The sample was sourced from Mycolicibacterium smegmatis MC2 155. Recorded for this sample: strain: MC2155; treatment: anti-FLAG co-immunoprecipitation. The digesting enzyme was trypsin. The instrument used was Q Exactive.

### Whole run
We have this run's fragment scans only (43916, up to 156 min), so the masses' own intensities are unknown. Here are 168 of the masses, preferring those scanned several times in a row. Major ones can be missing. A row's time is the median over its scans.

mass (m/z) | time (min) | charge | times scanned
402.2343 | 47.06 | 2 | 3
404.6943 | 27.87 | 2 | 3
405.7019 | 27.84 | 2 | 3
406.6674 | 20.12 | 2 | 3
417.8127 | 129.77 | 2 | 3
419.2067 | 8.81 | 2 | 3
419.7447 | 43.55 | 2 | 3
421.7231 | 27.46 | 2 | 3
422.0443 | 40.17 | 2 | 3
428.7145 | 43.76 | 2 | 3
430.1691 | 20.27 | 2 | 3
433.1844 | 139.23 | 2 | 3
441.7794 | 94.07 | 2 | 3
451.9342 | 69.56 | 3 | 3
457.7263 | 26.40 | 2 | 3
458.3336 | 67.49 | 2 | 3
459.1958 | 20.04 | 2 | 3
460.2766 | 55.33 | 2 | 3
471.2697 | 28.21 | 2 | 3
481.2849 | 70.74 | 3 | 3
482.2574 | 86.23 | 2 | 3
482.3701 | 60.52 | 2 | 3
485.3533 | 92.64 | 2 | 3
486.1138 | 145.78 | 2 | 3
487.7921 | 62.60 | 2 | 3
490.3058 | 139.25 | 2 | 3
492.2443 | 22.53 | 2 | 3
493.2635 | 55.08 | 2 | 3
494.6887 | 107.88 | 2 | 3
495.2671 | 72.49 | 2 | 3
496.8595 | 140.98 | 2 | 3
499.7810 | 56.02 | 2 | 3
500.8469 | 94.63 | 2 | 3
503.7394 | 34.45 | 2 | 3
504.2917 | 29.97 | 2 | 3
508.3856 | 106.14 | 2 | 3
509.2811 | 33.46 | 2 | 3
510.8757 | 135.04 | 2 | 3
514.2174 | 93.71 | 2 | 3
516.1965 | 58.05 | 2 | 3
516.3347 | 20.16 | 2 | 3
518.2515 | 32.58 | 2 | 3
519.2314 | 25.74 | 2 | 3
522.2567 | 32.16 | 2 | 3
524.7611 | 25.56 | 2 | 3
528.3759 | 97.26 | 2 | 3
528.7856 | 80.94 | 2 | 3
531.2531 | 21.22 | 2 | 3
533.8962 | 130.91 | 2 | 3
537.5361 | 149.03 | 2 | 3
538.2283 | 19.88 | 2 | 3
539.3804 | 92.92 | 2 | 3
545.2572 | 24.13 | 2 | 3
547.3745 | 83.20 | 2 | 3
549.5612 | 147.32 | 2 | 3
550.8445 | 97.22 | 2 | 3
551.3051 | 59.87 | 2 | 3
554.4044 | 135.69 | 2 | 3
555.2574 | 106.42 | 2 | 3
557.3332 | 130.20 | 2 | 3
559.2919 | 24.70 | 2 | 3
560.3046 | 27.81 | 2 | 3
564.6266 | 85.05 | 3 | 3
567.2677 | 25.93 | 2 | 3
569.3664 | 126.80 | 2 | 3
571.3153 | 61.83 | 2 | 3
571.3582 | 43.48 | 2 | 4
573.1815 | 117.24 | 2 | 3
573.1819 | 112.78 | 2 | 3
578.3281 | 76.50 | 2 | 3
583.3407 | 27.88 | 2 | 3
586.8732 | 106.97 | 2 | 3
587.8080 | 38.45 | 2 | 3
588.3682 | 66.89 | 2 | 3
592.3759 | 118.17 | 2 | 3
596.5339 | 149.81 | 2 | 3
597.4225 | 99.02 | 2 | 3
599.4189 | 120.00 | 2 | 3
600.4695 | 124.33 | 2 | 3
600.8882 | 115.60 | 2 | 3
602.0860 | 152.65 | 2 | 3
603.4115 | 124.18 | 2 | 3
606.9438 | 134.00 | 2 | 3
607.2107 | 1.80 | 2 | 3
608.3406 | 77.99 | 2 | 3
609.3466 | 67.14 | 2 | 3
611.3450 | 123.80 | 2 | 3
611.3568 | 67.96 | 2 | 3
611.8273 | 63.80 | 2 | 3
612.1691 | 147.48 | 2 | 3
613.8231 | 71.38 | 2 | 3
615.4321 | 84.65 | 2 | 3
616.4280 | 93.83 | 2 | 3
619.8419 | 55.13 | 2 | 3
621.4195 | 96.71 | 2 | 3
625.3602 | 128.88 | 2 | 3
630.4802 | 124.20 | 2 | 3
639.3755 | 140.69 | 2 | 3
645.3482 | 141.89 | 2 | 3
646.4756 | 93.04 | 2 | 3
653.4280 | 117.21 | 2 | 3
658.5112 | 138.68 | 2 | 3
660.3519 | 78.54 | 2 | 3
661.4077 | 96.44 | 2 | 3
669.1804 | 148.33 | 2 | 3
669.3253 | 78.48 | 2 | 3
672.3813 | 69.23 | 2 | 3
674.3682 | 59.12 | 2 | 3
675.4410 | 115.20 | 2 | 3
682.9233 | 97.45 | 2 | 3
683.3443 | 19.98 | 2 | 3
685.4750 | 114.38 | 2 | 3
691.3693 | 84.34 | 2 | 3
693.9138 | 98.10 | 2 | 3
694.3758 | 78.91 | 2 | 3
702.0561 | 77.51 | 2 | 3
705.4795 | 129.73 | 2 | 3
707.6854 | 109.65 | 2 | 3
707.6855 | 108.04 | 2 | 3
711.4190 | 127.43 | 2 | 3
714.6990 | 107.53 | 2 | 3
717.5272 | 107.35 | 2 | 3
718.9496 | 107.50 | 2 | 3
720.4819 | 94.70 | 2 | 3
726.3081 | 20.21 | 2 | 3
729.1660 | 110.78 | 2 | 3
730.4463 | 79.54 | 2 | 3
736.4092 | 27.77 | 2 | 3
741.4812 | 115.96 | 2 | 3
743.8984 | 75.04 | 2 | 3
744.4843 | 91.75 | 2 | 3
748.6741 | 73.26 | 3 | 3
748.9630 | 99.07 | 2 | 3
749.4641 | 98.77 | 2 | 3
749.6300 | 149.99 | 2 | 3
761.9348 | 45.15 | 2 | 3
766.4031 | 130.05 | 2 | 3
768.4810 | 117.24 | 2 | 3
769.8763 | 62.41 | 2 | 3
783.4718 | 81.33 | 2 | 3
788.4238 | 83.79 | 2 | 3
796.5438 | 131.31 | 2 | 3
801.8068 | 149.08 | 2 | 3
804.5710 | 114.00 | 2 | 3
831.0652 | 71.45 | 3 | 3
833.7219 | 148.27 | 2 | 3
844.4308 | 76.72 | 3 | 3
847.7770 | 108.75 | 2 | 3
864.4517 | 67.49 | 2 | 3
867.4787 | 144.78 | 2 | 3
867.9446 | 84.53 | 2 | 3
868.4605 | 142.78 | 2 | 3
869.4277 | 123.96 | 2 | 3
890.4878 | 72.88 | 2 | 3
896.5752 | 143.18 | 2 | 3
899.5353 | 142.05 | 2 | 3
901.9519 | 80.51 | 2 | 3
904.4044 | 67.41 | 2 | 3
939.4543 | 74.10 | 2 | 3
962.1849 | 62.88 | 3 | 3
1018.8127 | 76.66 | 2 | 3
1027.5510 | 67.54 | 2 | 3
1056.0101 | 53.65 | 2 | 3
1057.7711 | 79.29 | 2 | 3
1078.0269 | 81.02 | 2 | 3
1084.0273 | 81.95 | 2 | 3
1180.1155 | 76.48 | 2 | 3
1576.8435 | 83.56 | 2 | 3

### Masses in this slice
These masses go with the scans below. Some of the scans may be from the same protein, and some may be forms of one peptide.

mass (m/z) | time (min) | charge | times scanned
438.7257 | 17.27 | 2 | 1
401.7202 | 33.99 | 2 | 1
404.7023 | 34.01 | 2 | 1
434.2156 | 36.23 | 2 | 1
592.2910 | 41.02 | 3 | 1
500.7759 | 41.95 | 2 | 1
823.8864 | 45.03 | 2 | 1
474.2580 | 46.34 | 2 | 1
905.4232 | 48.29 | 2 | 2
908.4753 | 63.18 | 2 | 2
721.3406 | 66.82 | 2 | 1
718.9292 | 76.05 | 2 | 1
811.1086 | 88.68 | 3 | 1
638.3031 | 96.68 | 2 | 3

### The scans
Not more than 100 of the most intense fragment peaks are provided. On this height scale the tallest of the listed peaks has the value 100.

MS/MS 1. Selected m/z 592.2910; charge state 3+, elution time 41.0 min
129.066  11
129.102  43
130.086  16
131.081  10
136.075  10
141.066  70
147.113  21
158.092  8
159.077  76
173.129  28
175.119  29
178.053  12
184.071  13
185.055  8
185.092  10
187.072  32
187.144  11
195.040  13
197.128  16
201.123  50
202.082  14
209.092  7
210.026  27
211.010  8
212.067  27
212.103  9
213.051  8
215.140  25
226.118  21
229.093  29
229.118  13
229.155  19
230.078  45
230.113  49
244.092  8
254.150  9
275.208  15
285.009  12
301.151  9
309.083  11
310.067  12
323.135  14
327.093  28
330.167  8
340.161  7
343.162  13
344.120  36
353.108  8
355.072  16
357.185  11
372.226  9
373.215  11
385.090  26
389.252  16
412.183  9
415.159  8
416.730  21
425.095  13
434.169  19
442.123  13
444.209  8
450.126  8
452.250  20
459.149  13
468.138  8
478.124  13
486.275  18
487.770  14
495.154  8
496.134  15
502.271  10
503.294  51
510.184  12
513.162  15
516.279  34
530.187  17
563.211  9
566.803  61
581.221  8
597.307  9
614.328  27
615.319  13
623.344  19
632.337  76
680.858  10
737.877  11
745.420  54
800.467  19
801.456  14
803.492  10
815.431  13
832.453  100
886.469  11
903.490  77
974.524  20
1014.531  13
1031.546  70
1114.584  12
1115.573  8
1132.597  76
Marked peaks: 129.066 (GA internal); 129.102 (y1-H2O+); 130.086 (y1-NH3+); 147.113 (y1+); 159.077 (a2+); 173.129 (SL-CO internal); 187.072 (b2+); 187.144 (IT-CO internal); 197.128 (IT-H2O internal); 201.123 (SL internal); 202.082 (DN-CO internal); 212.103 (TGA-H2O internal); 215.140 (IT internal); 229.093 (NN internal); 229.118 (DI internal); 230.078 (DN internal); 230.113 (TGA internal); 244.092 (EN internal); 275.208 (y2+); 301.151 (TGAA internal); 330.167 (DIT internal); 343.162 (NDI internal); 344.120 (DNN internal); 372.226 (y3-NH3+); 373.215 (y6++); 389.252 (y3+); 415.159 (b4+); 416.730 (y7++); 444.209 (NDIT internal); 452.250 (y8++); 459.149 (DNND internal); 487.770 (y9++); 503.294 (y4+); 513.162 (b5-NH3+); 516.279 (y10++); 530.187 (b5+); 566.803 (y11++); 614.328 (y5-H2O+); 623.344 (y12++); 632.337 (y5+); 680.858 (y13++); 737.877 (y14++); 745.420 (y6+); 815.431 (y7-NH3+); 832.453 (y7+); 886.469 (y8-NH3+); 903.490 (y8+); 974.524 (y9+); 1014.531 (y10-NH3+); 1031.546 (y10+); 1114.584 (y11-H2O+); 1115.573 (y11-NH3+); 1132.597 (y11+)
Best hit: ADNNDITGAASLENNKK
Conf.: 0.99
Could also be: none

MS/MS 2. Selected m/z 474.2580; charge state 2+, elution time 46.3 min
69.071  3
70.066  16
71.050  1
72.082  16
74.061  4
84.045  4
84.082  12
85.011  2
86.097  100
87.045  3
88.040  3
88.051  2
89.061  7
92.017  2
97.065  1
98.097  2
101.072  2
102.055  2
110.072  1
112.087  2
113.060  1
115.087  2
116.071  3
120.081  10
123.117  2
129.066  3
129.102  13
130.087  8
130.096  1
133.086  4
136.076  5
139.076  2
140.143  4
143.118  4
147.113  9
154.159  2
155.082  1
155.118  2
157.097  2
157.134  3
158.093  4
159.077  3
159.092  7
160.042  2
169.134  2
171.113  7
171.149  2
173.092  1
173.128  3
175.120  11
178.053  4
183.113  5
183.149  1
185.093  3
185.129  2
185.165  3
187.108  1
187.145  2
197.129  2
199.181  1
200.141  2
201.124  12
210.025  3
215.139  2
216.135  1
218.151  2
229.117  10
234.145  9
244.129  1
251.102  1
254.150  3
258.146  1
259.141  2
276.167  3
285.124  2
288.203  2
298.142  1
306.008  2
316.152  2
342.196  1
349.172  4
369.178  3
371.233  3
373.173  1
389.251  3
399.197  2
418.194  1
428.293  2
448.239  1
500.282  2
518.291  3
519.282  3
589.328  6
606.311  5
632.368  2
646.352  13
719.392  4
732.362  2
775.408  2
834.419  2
Marked peaks: 72.082 (immonium V); 84.082 (immonium K-NH3); 86.097 (immonium L/I); 88.040 (immonium D); 129.102 (y1-H2O+); 130.087 (y1-NH3+); 143.118 (AV-CO internal); 147.113 (y1+); 159.077 (SA internal); 171.113 (AV internal); 201.124 (a2+); 216.135 (y2-H2O+); 229.117 (b2+); 234.145 (y2+); 258.146 (SAV internal); 298.142 (DLS-H2O internal); 316.152 (DLS internal); 349.172 (y3+); 373.173 (SAVD internal); 448.239 (y4+); 519.282 (y5+); 606.311 (y6+); 719.392 (y7+); 834.419 (y8+)
Best hit: IDLSAVDSK
Conf.: 0.99
Could also be: none

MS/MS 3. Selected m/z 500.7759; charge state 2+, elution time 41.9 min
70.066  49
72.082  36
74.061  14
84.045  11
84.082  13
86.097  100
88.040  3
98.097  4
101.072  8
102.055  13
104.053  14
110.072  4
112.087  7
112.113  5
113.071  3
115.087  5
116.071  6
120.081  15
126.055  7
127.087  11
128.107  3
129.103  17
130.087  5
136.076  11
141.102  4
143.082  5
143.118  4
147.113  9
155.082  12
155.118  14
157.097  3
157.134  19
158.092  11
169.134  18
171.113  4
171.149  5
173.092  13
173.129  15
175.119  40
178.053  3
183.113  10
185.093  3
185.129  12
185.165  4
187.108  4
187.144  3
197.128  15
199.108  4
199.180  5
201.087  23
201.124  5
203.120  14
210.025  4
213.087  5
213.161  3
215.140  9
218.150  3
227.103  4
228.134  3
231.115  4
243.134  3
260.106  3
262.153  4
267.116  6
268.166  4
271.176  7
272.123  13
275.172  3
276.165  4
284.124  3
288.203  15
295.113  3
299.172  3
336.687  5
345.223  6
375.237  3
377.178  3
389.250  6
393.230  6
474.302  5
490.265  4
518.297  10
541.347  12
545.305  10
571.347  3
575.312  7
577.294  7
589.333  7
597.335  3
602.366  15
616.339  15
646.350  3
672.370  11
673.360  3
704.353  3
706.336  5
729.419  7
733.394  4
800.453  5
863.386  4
Marked peaks: 72.082 (immonium V); 84.045 (immonium E-H2O); 86.097 (immonium L/I); 102.055 (immonium E); 112.087 (immonium R-NH3); 158.092 (y1-NH3+); 173.092 (a2+); 175.119 (y1+); 201.087 (b2+); 272.123 (b3+); 345.223 (y3+); 545.305 (y5+); 616.339 (y6+); 729.419 (y7+); 800.453 (y8+)
Best hit: AEALAAEVAR
Conf.: 0.99
Could also be: none

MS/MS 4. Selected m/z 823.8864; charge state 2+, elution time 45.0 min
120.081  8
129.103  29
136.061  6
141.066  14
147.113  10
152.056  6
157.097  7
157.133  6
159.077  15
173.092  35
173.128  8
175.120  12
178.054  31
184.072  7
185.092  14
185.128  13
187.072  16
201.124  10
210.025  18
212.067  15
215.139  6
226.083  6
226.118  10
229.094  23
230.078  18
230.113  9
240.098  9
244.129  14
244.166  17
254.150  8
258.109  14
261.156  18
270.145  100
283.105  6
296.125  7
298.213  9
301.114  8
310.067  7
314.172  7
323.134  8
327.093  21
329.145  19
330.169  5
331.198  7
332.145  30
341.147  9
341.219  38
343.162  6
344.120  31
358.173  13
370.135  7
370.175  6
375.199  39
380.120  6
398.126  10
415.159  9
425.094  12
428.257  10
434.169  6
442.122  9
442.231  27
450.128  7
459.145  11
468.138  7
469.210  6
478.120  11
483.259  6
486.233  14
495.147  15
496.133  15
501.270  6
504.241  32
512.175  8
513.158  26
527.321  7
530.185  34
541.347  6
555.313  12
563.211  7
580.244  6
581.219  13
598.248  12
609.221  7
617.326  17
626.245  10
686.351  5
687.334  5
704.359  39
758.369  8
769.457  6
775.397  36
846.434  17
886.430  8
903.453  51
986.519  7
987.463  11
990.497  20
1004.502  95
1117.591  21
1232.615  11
Compared with scan 1, the neutral mass is about 128.09 Da lighter. Recurring here: that scan's b2+, b4+, b5+ and y1+. Shifted by that mass: scan 1's y3+ to 261.156 (y2+ here), y4+ to 375.199 (y3+ here), y5+ to 504.241 (y4+ here), y6+ to 617.326 (y5+ here), y7+ to 704.359 (y6+ here).
Marked peaks: 129.103 (y1-H2O+); 147.113 (y1+); 159.077 (a2+); 187.072 (b2+); 230.113 (TGA internal); 244.129 (y2-NH3+); 261.156 (y2+); 283.105 (b3-H2O+); 301.114 (b3+); 330.169 (DIT internal); 343.162 (NDI internal); 344.120 (DNN internal); 358.173 (y3-NH3+); 375.199 (y3+); 415.159 (b4+); 459.145 (DNND internal); 486.233 (y4-H2O+); 504.241 (y4+); 512.175 (b5-H2O+); 513.158 (b5-NH3+); 530.185 (b5+); 617.326 (y5+); 626.245 (b6-NH3+); 686.351 (y6-H2O+); 687.334 (y6-NH3+); 704.359 (y6+); 758.369 (y7-NH3+); 775.397 (y7+); 846.434 (y8+); 886.430 (y9-NH3+); 903.453 (y9+); 1004.502 (y10+); 1117.591 (y11+); 1232.615 (y12+)
Best hit: ADNNDITGAASLENNK
Conf.: 0.99
Could also be: none

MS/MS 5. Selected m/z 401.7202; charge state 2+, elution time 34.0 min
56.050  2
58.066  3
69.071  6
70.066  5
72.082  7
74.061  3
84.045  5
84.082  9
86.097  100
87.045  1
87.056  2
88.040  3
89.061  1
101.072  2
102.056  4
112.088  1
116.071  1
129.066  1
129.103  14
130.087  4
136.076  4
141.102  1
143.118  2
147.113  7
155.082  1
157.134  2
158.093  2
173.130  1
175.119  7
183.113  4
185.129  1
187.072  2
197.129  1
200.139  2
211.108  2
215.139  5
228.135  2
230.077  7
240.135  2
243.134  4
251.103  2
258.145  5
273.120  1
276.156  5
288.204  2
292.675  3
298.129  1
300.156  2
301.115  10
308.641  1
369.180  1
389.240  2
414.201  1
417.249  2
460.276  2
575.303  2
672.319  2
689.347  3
Marked peaks: 84.045 (immonium E-H2O); 84.082 (immonium K-NH3); 86.097 (immonium L/I); 87.056 (immonium N); 88.040 (immonium D); 102.056 (immonium E); 129.103 (y1-H2O+); 130.087 (y1-NH3+); 147.113 (y1+); 157.134 (AI-CO internal); 185.129 (AI internal); 187.072 (DA internal); 200.139 (a2+); 211.108 (b2-NH3+); 215.139 (IE-CO internal); 228.135 (b2+); 230.077 (ND internal); 243.134 (IE internal); 258.145 (y2-H2O+); 276.156 (y2+); 300.156 (DAI internal); 301.115 (NDA internal); 389.240 (y3+); 414.201 (b4+); 460.276 (y4+); 575.303 (y5+); 672.319 (y6-NH3+); 689.347 (y6+)
Best hit: INDAIEK
Conf.: 0.99
Could also be: none

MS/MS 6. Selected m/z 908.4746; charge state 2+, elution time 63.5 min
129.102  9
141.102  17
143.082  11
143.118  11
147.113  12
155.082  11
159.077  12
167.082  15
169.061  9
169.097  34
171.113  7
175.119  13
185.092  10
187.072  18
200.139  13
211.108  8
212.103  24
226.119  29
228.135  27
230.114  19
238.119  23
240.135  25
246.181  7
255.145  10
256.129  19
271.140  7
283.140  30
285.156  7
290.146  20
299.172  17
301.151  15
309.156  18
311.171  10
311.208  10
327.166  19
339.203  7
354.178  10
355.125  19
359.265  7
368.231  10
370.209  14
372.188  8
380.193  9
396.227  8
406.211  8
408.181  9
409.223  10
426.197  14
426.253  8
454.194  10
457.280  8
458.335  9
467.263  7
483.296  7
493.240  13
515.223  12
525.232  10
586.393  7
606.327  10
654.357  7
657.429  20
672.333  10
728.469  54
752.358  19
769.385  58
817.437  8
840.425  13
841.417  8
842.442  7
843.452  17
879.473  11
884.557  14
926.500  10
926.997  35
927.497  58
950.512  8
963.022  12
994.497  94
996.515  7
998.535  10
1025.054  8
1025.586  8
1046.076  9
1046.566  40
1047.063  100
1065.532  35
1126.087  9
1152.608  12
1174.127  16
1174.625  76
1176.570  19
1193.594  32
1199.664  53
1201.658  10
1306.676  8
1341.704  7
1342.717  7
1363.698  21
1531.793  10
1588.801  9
Marked peaks: 200.139 (a2+); 211.108 (b2-NH3+); 226.119 (GPA internal); 228.135 (b2+); 283.140 (GPAG internal); 285.156 (b3+); 290.146 (y2+); 299.172 (GIQ internal); 339.203 (LGPA internal); 370.209 (AGIQ internal); 467.263 (PAGIQ internal); 493.240 (b6-NH3+); 606.327 (b7-NH3+); 672.333 (y6+); 752.358 (y7-NH3+); 769.385 (y7+); 842.442 (y17-H2O++); 994.497 (y9+); 1065.532 (y10+); 1176.570 (y11-NH3+); 1193.594 (y11+); 1306.676 (y12+); 1363.698 (y13+); 1531.793 (y15+); 1588.801 (y16+)
Best hit: NLGPAGIQAPQPPAVDRD
Conf.: 0.99
Could also be: none

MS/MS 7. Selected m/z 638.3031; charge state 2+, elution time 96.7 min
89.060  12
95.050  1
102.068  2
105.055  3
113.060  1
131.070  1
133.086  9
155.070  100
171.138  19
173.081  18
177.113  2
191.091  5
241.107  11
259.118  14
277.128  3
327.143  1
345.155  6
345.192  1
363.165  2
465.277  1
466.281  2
Marked peaks: -
Best hit: none found

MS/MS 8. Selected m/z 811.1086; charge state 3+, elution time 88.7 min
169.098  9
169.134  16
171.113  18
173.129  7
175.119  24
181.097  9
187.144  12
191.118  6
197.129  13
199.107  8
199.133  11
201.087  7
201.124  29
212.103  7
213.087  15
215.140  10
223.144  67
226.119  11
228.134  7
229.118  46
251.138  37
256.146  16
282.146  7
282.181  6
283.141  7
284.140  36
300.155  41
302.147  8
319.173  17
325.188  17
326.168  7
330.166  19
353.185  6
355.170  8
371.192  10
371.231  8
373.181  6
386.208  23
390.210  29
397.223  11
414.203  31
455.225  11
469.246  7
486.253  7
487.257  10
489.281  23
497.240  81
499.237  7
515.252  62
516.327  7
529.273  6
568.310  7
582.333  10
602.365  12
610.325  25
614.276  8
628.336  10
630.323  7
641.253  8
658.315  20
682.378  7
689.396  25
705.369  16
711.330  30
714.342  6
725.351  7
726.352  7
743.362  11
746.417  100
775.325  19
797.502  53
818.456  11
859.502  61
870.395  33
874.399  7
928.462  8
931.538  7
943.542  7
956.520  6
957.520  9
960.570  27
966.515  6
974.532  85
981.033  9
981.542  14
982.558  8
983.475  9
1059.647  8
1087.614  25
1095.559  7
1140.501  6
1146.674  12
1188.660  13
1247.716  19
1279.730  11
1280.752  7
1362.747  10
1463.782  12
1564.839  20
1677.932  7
Marked peaks: 175.119 (y1+); 201.124 (a2+); 229.118 (b2+); 282.146 (b3-H2O+); 300.155 (b3+); 516.327 (y4+); 797.502 (y7+); 943.542 (y8-NH3+); 960.570 (y8+); 981.033 (y17++); 981.542 (y17++ 13C); 1059.647 (y9+); 1146.674 (y10+); 1247.716 (y11+); 1362.747 (y12+); 1463.782 (y13+); 1564.839 (y14+); 1677.932 (y15+)
Best hit: VEAVAPWLTTDTSVYPAIVNKR selected as M+1
Conf.: 0.99
Could also be: none

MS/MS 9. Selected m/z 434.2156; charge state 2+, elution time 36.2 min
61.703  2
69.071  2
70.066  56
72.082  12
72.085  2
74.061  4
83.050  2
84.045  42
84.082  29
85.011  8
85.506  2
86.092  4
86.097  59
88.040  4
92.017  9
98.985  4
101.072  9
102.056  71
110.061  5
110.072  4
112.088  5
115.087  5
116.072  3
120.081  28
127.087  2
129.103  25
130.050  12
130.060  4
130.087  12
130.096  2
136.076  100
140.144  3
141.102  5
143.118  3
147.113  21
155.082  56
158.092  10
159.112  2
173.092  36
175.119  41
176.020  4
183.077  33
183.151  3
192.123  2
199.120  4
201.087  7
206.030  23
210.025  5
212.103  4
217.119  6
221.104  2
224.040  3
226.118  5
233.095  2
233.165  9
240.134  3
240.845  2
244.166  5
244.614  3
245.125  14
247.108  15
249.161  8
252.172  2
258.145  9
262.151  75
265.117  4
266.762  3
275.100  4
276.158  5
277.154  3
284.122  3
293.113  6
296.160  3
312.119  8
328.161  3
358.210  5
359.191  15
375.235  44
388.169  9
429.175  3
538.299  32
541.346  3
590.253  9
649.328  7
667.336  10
Marked peaks: 84.045 (immonium E-H2O); 86.097 (immonium L/I); 102.056 (a1+); 112.088 (immonium R-NH3); 136.076 (immonium Y); 158.092 (y1-NH3+); 173.092 (a2+); 175.119 (y1+); 183.077 (b2-H2O+); 201.087 (b2+); 245.125 (y2-NH3+); 249.161 (YI-CO internal); 262.151 (y2+); 265.117 (EY-CO internal); 277.154 (YI internal); 293.113 (EY internal); 312.119 (b3-H2O+); 358.210 (y3-NH3+); 375.235 (y3+); 538.299 (y4+); 649.328 (y5-H2O+); 667.336 (y5+)
Best hit: EAEYISR
Conf.: 0.99
Could also be: none

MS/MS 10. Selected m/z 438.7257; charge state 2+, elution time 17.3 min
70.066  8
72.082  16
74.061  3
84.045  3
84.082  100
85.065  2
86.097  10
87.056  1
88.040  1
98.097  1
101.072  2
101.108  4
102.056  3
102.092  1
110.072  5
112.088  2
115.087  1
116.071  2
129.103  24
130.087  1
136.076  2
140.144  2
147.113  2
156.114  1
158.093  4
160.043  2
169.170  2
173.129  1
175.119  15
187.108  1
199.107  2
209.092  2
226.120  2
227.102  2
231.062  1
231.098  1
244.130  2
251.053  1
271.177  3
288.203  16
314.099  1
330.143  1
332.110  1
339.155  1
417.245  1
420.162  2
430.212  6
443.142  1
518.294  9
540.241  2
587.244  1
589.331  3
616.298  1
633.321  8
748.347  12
Marked peaks: 74.061 (immonium T); 84.045 (immonium E-H2O); 84.082 (immonium K-NH3); 86.097 (immonium L/I); 88.040 (immonium D); 101.108 (a1+); 102.056 (immonium E); 112.088 (immonium R-NH3); 158.093 (y1-NH3+); 175.119 (y1+); 226.120 (b2-H2O+); 227.102 (b2-NH3+); 244.130 (b2+); 271.177 (y2-NH3+); 288.203 (y2+); 314.099 (DDT-H2O internal); 332.110 (DDT internal); 417.245 (y3+); 430.212 (precursor-NH3++); 518.294 (y4+); 616.298 (y5-NH3+); 633.321 (y5+); 748.347 (y6+)
Best hit: KDDTELR
Conf.: 0.99
Could also be: none

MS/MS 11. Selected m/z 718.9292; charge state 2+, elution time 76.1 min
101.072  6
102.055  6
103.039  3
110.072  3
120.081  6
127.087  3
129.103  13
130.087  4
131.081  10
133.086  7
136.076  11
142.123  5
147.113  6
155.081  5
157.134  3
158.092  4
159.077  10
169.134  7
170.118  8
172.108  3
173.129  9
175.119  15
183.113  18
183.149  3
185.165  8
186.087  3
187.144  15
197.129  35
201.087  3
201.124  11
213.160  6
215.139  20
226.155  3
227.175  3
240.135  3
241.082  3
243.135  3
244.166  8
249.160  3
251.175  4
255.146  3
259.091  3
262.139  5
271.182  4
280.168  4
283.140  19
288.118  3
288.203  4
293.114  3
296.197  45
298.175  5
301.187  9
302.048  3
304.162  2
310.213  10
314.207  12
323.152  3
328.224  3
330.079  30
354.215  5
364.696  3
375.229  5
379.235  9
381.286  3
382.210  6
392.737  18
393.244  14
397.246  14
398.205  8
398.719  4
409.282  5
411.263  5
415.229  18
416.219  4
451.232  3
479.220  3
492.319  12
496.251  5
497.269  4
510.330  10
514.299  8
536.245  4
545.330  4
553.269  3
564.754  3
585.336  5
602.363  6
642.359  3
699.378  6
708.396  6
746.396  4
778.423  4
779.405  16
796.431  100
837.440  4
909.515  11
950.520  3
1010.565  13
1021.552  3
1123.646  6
Marked peaks: 101.072 (immonium Q); 127.087 (PG-CO internal); 129.103 (y1-H2O+); 130.087 (y1-NH3+); 147.113 (y1+); 155.081 (PG internal); 158.092 (GQ-CO internal); 173.129 (TV-CO internal); 183.113 (TV-H2O internal); 185.165 (VL-CO internal); 186.087 (GQ internal); 187.144 (a2+); 197.129 (b2-H2O+); 201.124 (TV internal); 213.160 (VL internal); 215.139 (b2+); 226.155 (y2-H2O+); 244.166 (y2+); 283.140 (PGQ internal); 296.197 (b3-H2O+); 301.187 (y3+); 310.213 (LTI-H2O internal); 314.207 (b3+); 328.224 (LTI internal); 382.210 (PGQV internal); 398.205 (y4-NH3+); 398.719 (y8++); 409.282 (b4-H2O+); 415.229 (y4+); 496.251 (PGQVN internal); 497.269 (y5-NH3+); 510.330 (b5-H2O+); 514.299 (y5+); 553.269 (PGQVNG internal); 642.359 (y6+); 699.378 (y7+); 779.405 (y8-NH3+); 796.431 (y8+); 909.515 (y9+); 1010.565 (y10+); 1123.646 (y11+)
Best hit: LTVLTIPGQVNGPK
Conf.: 0.99
Could also be: none

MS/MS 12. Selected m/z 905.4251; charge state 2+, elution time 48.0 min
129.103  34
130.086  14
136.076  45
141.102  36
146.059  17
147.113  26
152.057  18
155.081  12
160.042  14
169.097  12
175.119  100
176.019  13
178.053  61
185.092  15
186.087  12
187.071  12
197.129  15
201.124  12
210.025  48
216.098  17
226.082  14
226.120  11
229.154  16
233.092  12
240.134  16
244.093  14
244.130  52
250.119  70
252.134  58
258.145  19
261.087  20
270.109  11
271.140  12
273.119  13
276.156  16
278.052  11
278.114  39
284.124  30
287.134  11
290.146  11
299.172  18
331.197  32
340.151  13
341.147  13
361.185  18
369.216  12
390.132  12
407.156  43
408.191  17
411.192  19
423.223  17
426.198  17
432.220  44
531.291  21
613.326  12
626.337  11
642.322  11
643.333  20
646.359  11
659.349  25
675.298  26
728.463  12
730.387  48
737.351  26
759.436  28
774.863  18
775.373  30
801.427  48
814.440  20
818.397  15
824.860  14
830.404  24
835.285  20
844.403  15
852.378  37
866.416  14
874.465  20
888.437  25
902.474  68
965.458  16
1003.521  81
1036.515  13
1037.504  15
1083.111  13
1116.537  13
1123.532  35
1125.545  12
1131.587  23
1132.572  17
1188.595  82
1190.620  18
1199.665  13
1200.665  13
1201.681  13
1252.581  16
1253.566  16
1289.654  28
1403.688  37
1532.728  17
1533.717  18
Marked peaks: 136.076 (immonium Y); 175.119 (y1+); 226.120 (TAA-H2O internal); 244.130 (TAA internal); 250.119 (a2+); 261.087 (b2-NH3+); 271.140 (AAQ internal); 273.119 (y2-NH3+); 278.114 (b2+); 287.134 (TGQ internal); 290.146 (y2+); 299.172 (AQV internal); 361.185 (y3+); 390.132 (b3-NH3+); 407.156 (b3+); 432.220 (y4+); 531.291 (y5+); 642.322 (y6-NH3+); 659.349 (y6+); 730.387 (y7+); 801.427 (y8+); 902.474 (y9+); 1003.521 (y10+); 1131.587 (y11+); 1188.595 (y12+); 1289.654 (y13+); 1403.688 (y14+); 1532.728 (y15+)
Best hit: NYENTGQTTAAQVAADR
Conf.: 0.99
Could also be: none

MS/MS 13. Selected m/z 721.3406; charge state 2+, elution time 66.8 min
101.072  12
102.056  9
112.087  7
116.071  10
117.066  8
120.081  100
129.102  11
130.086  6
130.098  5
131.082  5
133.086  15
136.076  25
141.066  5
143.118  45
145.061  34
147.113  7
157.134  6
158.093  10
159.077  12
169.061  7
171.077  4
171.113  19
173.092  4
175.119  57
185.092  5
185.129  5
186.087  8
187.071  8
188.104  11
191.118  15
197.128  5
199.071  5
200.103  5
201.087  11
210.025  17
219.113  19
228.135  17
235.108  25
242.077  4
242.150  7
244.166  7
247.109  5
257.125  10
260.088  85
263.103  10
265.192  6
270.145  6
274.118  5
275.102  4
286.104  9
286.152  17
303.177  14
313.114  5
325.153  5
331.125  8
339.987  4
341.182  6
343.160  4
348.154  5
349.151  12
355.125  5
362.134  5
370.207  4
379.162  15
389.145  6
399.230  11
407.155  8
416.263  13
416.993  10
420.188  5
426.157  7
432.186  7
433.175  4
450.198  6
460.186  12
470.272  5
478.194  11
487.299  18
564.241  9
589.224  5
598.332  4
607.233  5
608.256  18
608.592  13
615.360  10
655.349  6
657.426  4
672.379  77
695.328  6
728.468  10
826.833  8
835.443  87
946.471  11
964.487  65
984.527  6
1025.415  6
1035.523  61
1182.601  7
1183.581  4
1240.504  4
Marked peaks: 101.072 (immonium Q); 102.056 (immonium E); 112.087 (immonium R-NH3); 117.066 (a2+); 120.081 (immonium F); 136.076 (immonium Y); 145.061 (b2+); 157.134 (AL-CO internal); 158.093 (y1-NH3+); 173.092 (AE-CO internal); 175.119 (y1+); 185.129 (AL internal); 186.087 (GQ internal); 191.118 (FA-CO internal); 200.103 (QA internal); 201.087 (AE internal); 219.113 (FA internal); 235.108 (DF-CO internal); 242.077 (b3-H2O+); 242.150 (LQ internal); 257.125 (GQA internal); 260.088 (b3+); 263.103 (DF internal); 286.152 (y2-NH3+); 303.177 (y2+); 348.154 (FAE internal); 349.151 (YGQ internal); 370.207 (GQAL internal); 379.162 (a4+); 389.145 (b4-H2O+); 407.155 (b4+); 416.263 (y3+); 420.188 (YGQA internal); 450.198 (a5+); 460.186 (b5-H2O+); 470.272 (y4-NH3+); 478.194 (b5+); 487.299 (y4+); 589.224 (b6-H2O+); 598.332 (y5-NH3+); 607.233 (b6+); 615.360 (y5+); 655.349 (y6-NH3+); 672.379 (y6+); 835.443 (y7+); 946.471 (y8-H2O+); 964.487 (y8+); 1035.523 (y9+); 1182.601 (y10+)
Best hit: SGDFAEYGQALQR
Conf.: 0.99
Could also be: none

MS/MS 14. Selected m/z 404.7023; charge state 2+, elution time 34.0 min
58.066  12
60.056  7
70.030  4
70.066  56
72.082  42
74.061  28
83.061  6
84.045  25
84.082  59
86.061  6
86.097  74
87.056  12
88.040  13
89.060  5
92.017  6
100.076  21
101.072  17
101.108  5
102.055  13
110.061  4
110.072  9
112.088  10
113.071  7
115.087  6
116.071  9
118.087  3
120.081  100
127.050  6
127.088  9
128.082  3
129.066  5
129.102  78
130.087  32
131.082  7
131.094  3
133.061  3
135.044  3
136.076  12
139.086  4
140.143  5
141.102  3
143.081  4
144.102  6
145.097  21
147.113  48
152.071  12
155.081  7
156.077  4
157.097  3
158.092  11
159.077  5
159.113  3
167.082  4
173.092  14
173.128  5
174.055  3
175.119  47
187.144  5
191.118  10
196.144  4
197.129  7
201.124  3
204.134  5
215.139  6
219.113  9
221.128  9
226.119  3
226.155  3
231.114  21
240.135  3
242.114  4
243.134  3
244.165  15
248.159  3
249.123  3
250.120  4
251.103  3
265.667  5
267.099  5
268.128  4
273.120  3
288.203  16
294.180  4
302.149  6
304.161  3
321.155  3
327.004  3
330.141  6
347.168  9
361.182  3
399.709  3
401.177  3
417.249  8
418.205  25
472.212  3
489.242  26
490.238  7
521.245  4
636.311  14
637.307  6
Marked peaks: 74.061 (immonium T); 88.040 (immonium D); 112.088 (immonium R-NH3); 120.081 (immonium F); 145.097 (a2+); 155.081 (b2-H2O+); 158.092 (y1-NH3+); 173.092 (b2+); 175.119 (y1+); 273.120 (y2-NH3+); 302.149 (b3-H2O+); 330.141 (y3-NH3+); 347.168 (y3+); 401.177 (y4-NH3+); 418.205 (y4+); 472.212 (y5-NH3+); 489.242 (y5+); 636.311 (y6+)
Best hit: ATFAAGDR
Conf.: 0.85
Could also be: none

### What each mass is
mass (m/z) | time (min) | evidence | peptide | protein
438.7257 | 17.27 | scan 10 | KDDTELR | Glutamate binding protein (A0QVX3)
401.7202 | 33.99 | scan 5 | INDAIEK | Glutamate binding protein (A0QVX3)
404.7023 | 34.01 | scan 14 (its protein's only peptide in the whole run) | ATFAAGDR | Uncharacterized protein (I7FCE3) (rests on one peptide)
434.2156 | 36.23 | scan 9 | EAEYISR | MSMEG_1959
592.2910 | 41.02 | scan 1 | ADNNDITGAASLENNKK | Glutamate binding protein (A0QVX3)
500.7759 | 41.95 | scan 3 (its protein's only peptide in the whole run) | AEALAAEVAR | iniA (rests on one peptide)
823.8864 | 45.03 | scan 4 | ADNNDITGAASLENNK | Glutamate binding protein (A0QVX3)
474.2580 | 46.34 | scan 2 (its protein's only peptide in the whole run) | IDLSAVDSK | ppm1 (rests on one peptide)
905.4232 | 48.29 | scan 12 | NYENTGQTTAAQVAADR | MSMEG_1959
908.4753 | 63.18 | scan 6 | NLGPAGIQAPQPPAVDRD | Glutamate binding protein (A0QVX3)
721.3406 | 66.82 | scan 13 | SGDFAEYGQALQR | MSMEG_1959
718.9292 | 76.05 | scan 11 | LTVLTIPGQVNGPK | MSMEG_1959
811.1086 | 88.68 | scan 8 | VEAVAPWLTTDTSVYPAIVNKR selected as M+1 | MSMEG_1959
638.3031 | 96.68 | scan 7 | unknown | -

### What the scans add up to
- Scans 1, 4, 5, 6 and 10: 5 peptides of Glutamate binding protein (MSMEG_2727, A0QVX3). These scans cover residues 132-148, 227-233, 236-242 and 256-273 of its 273 residues.
- Scans 8, 9, 11, 12 and 13: 5 peptides of UPF0182 protein MSMEG_1959/MSMEI_1915 (MSMEG_1959, A0QTT7). These scans cover residues 321-327, 347-363, 579-600, 793-806 and 979-991 of its 1003 residues.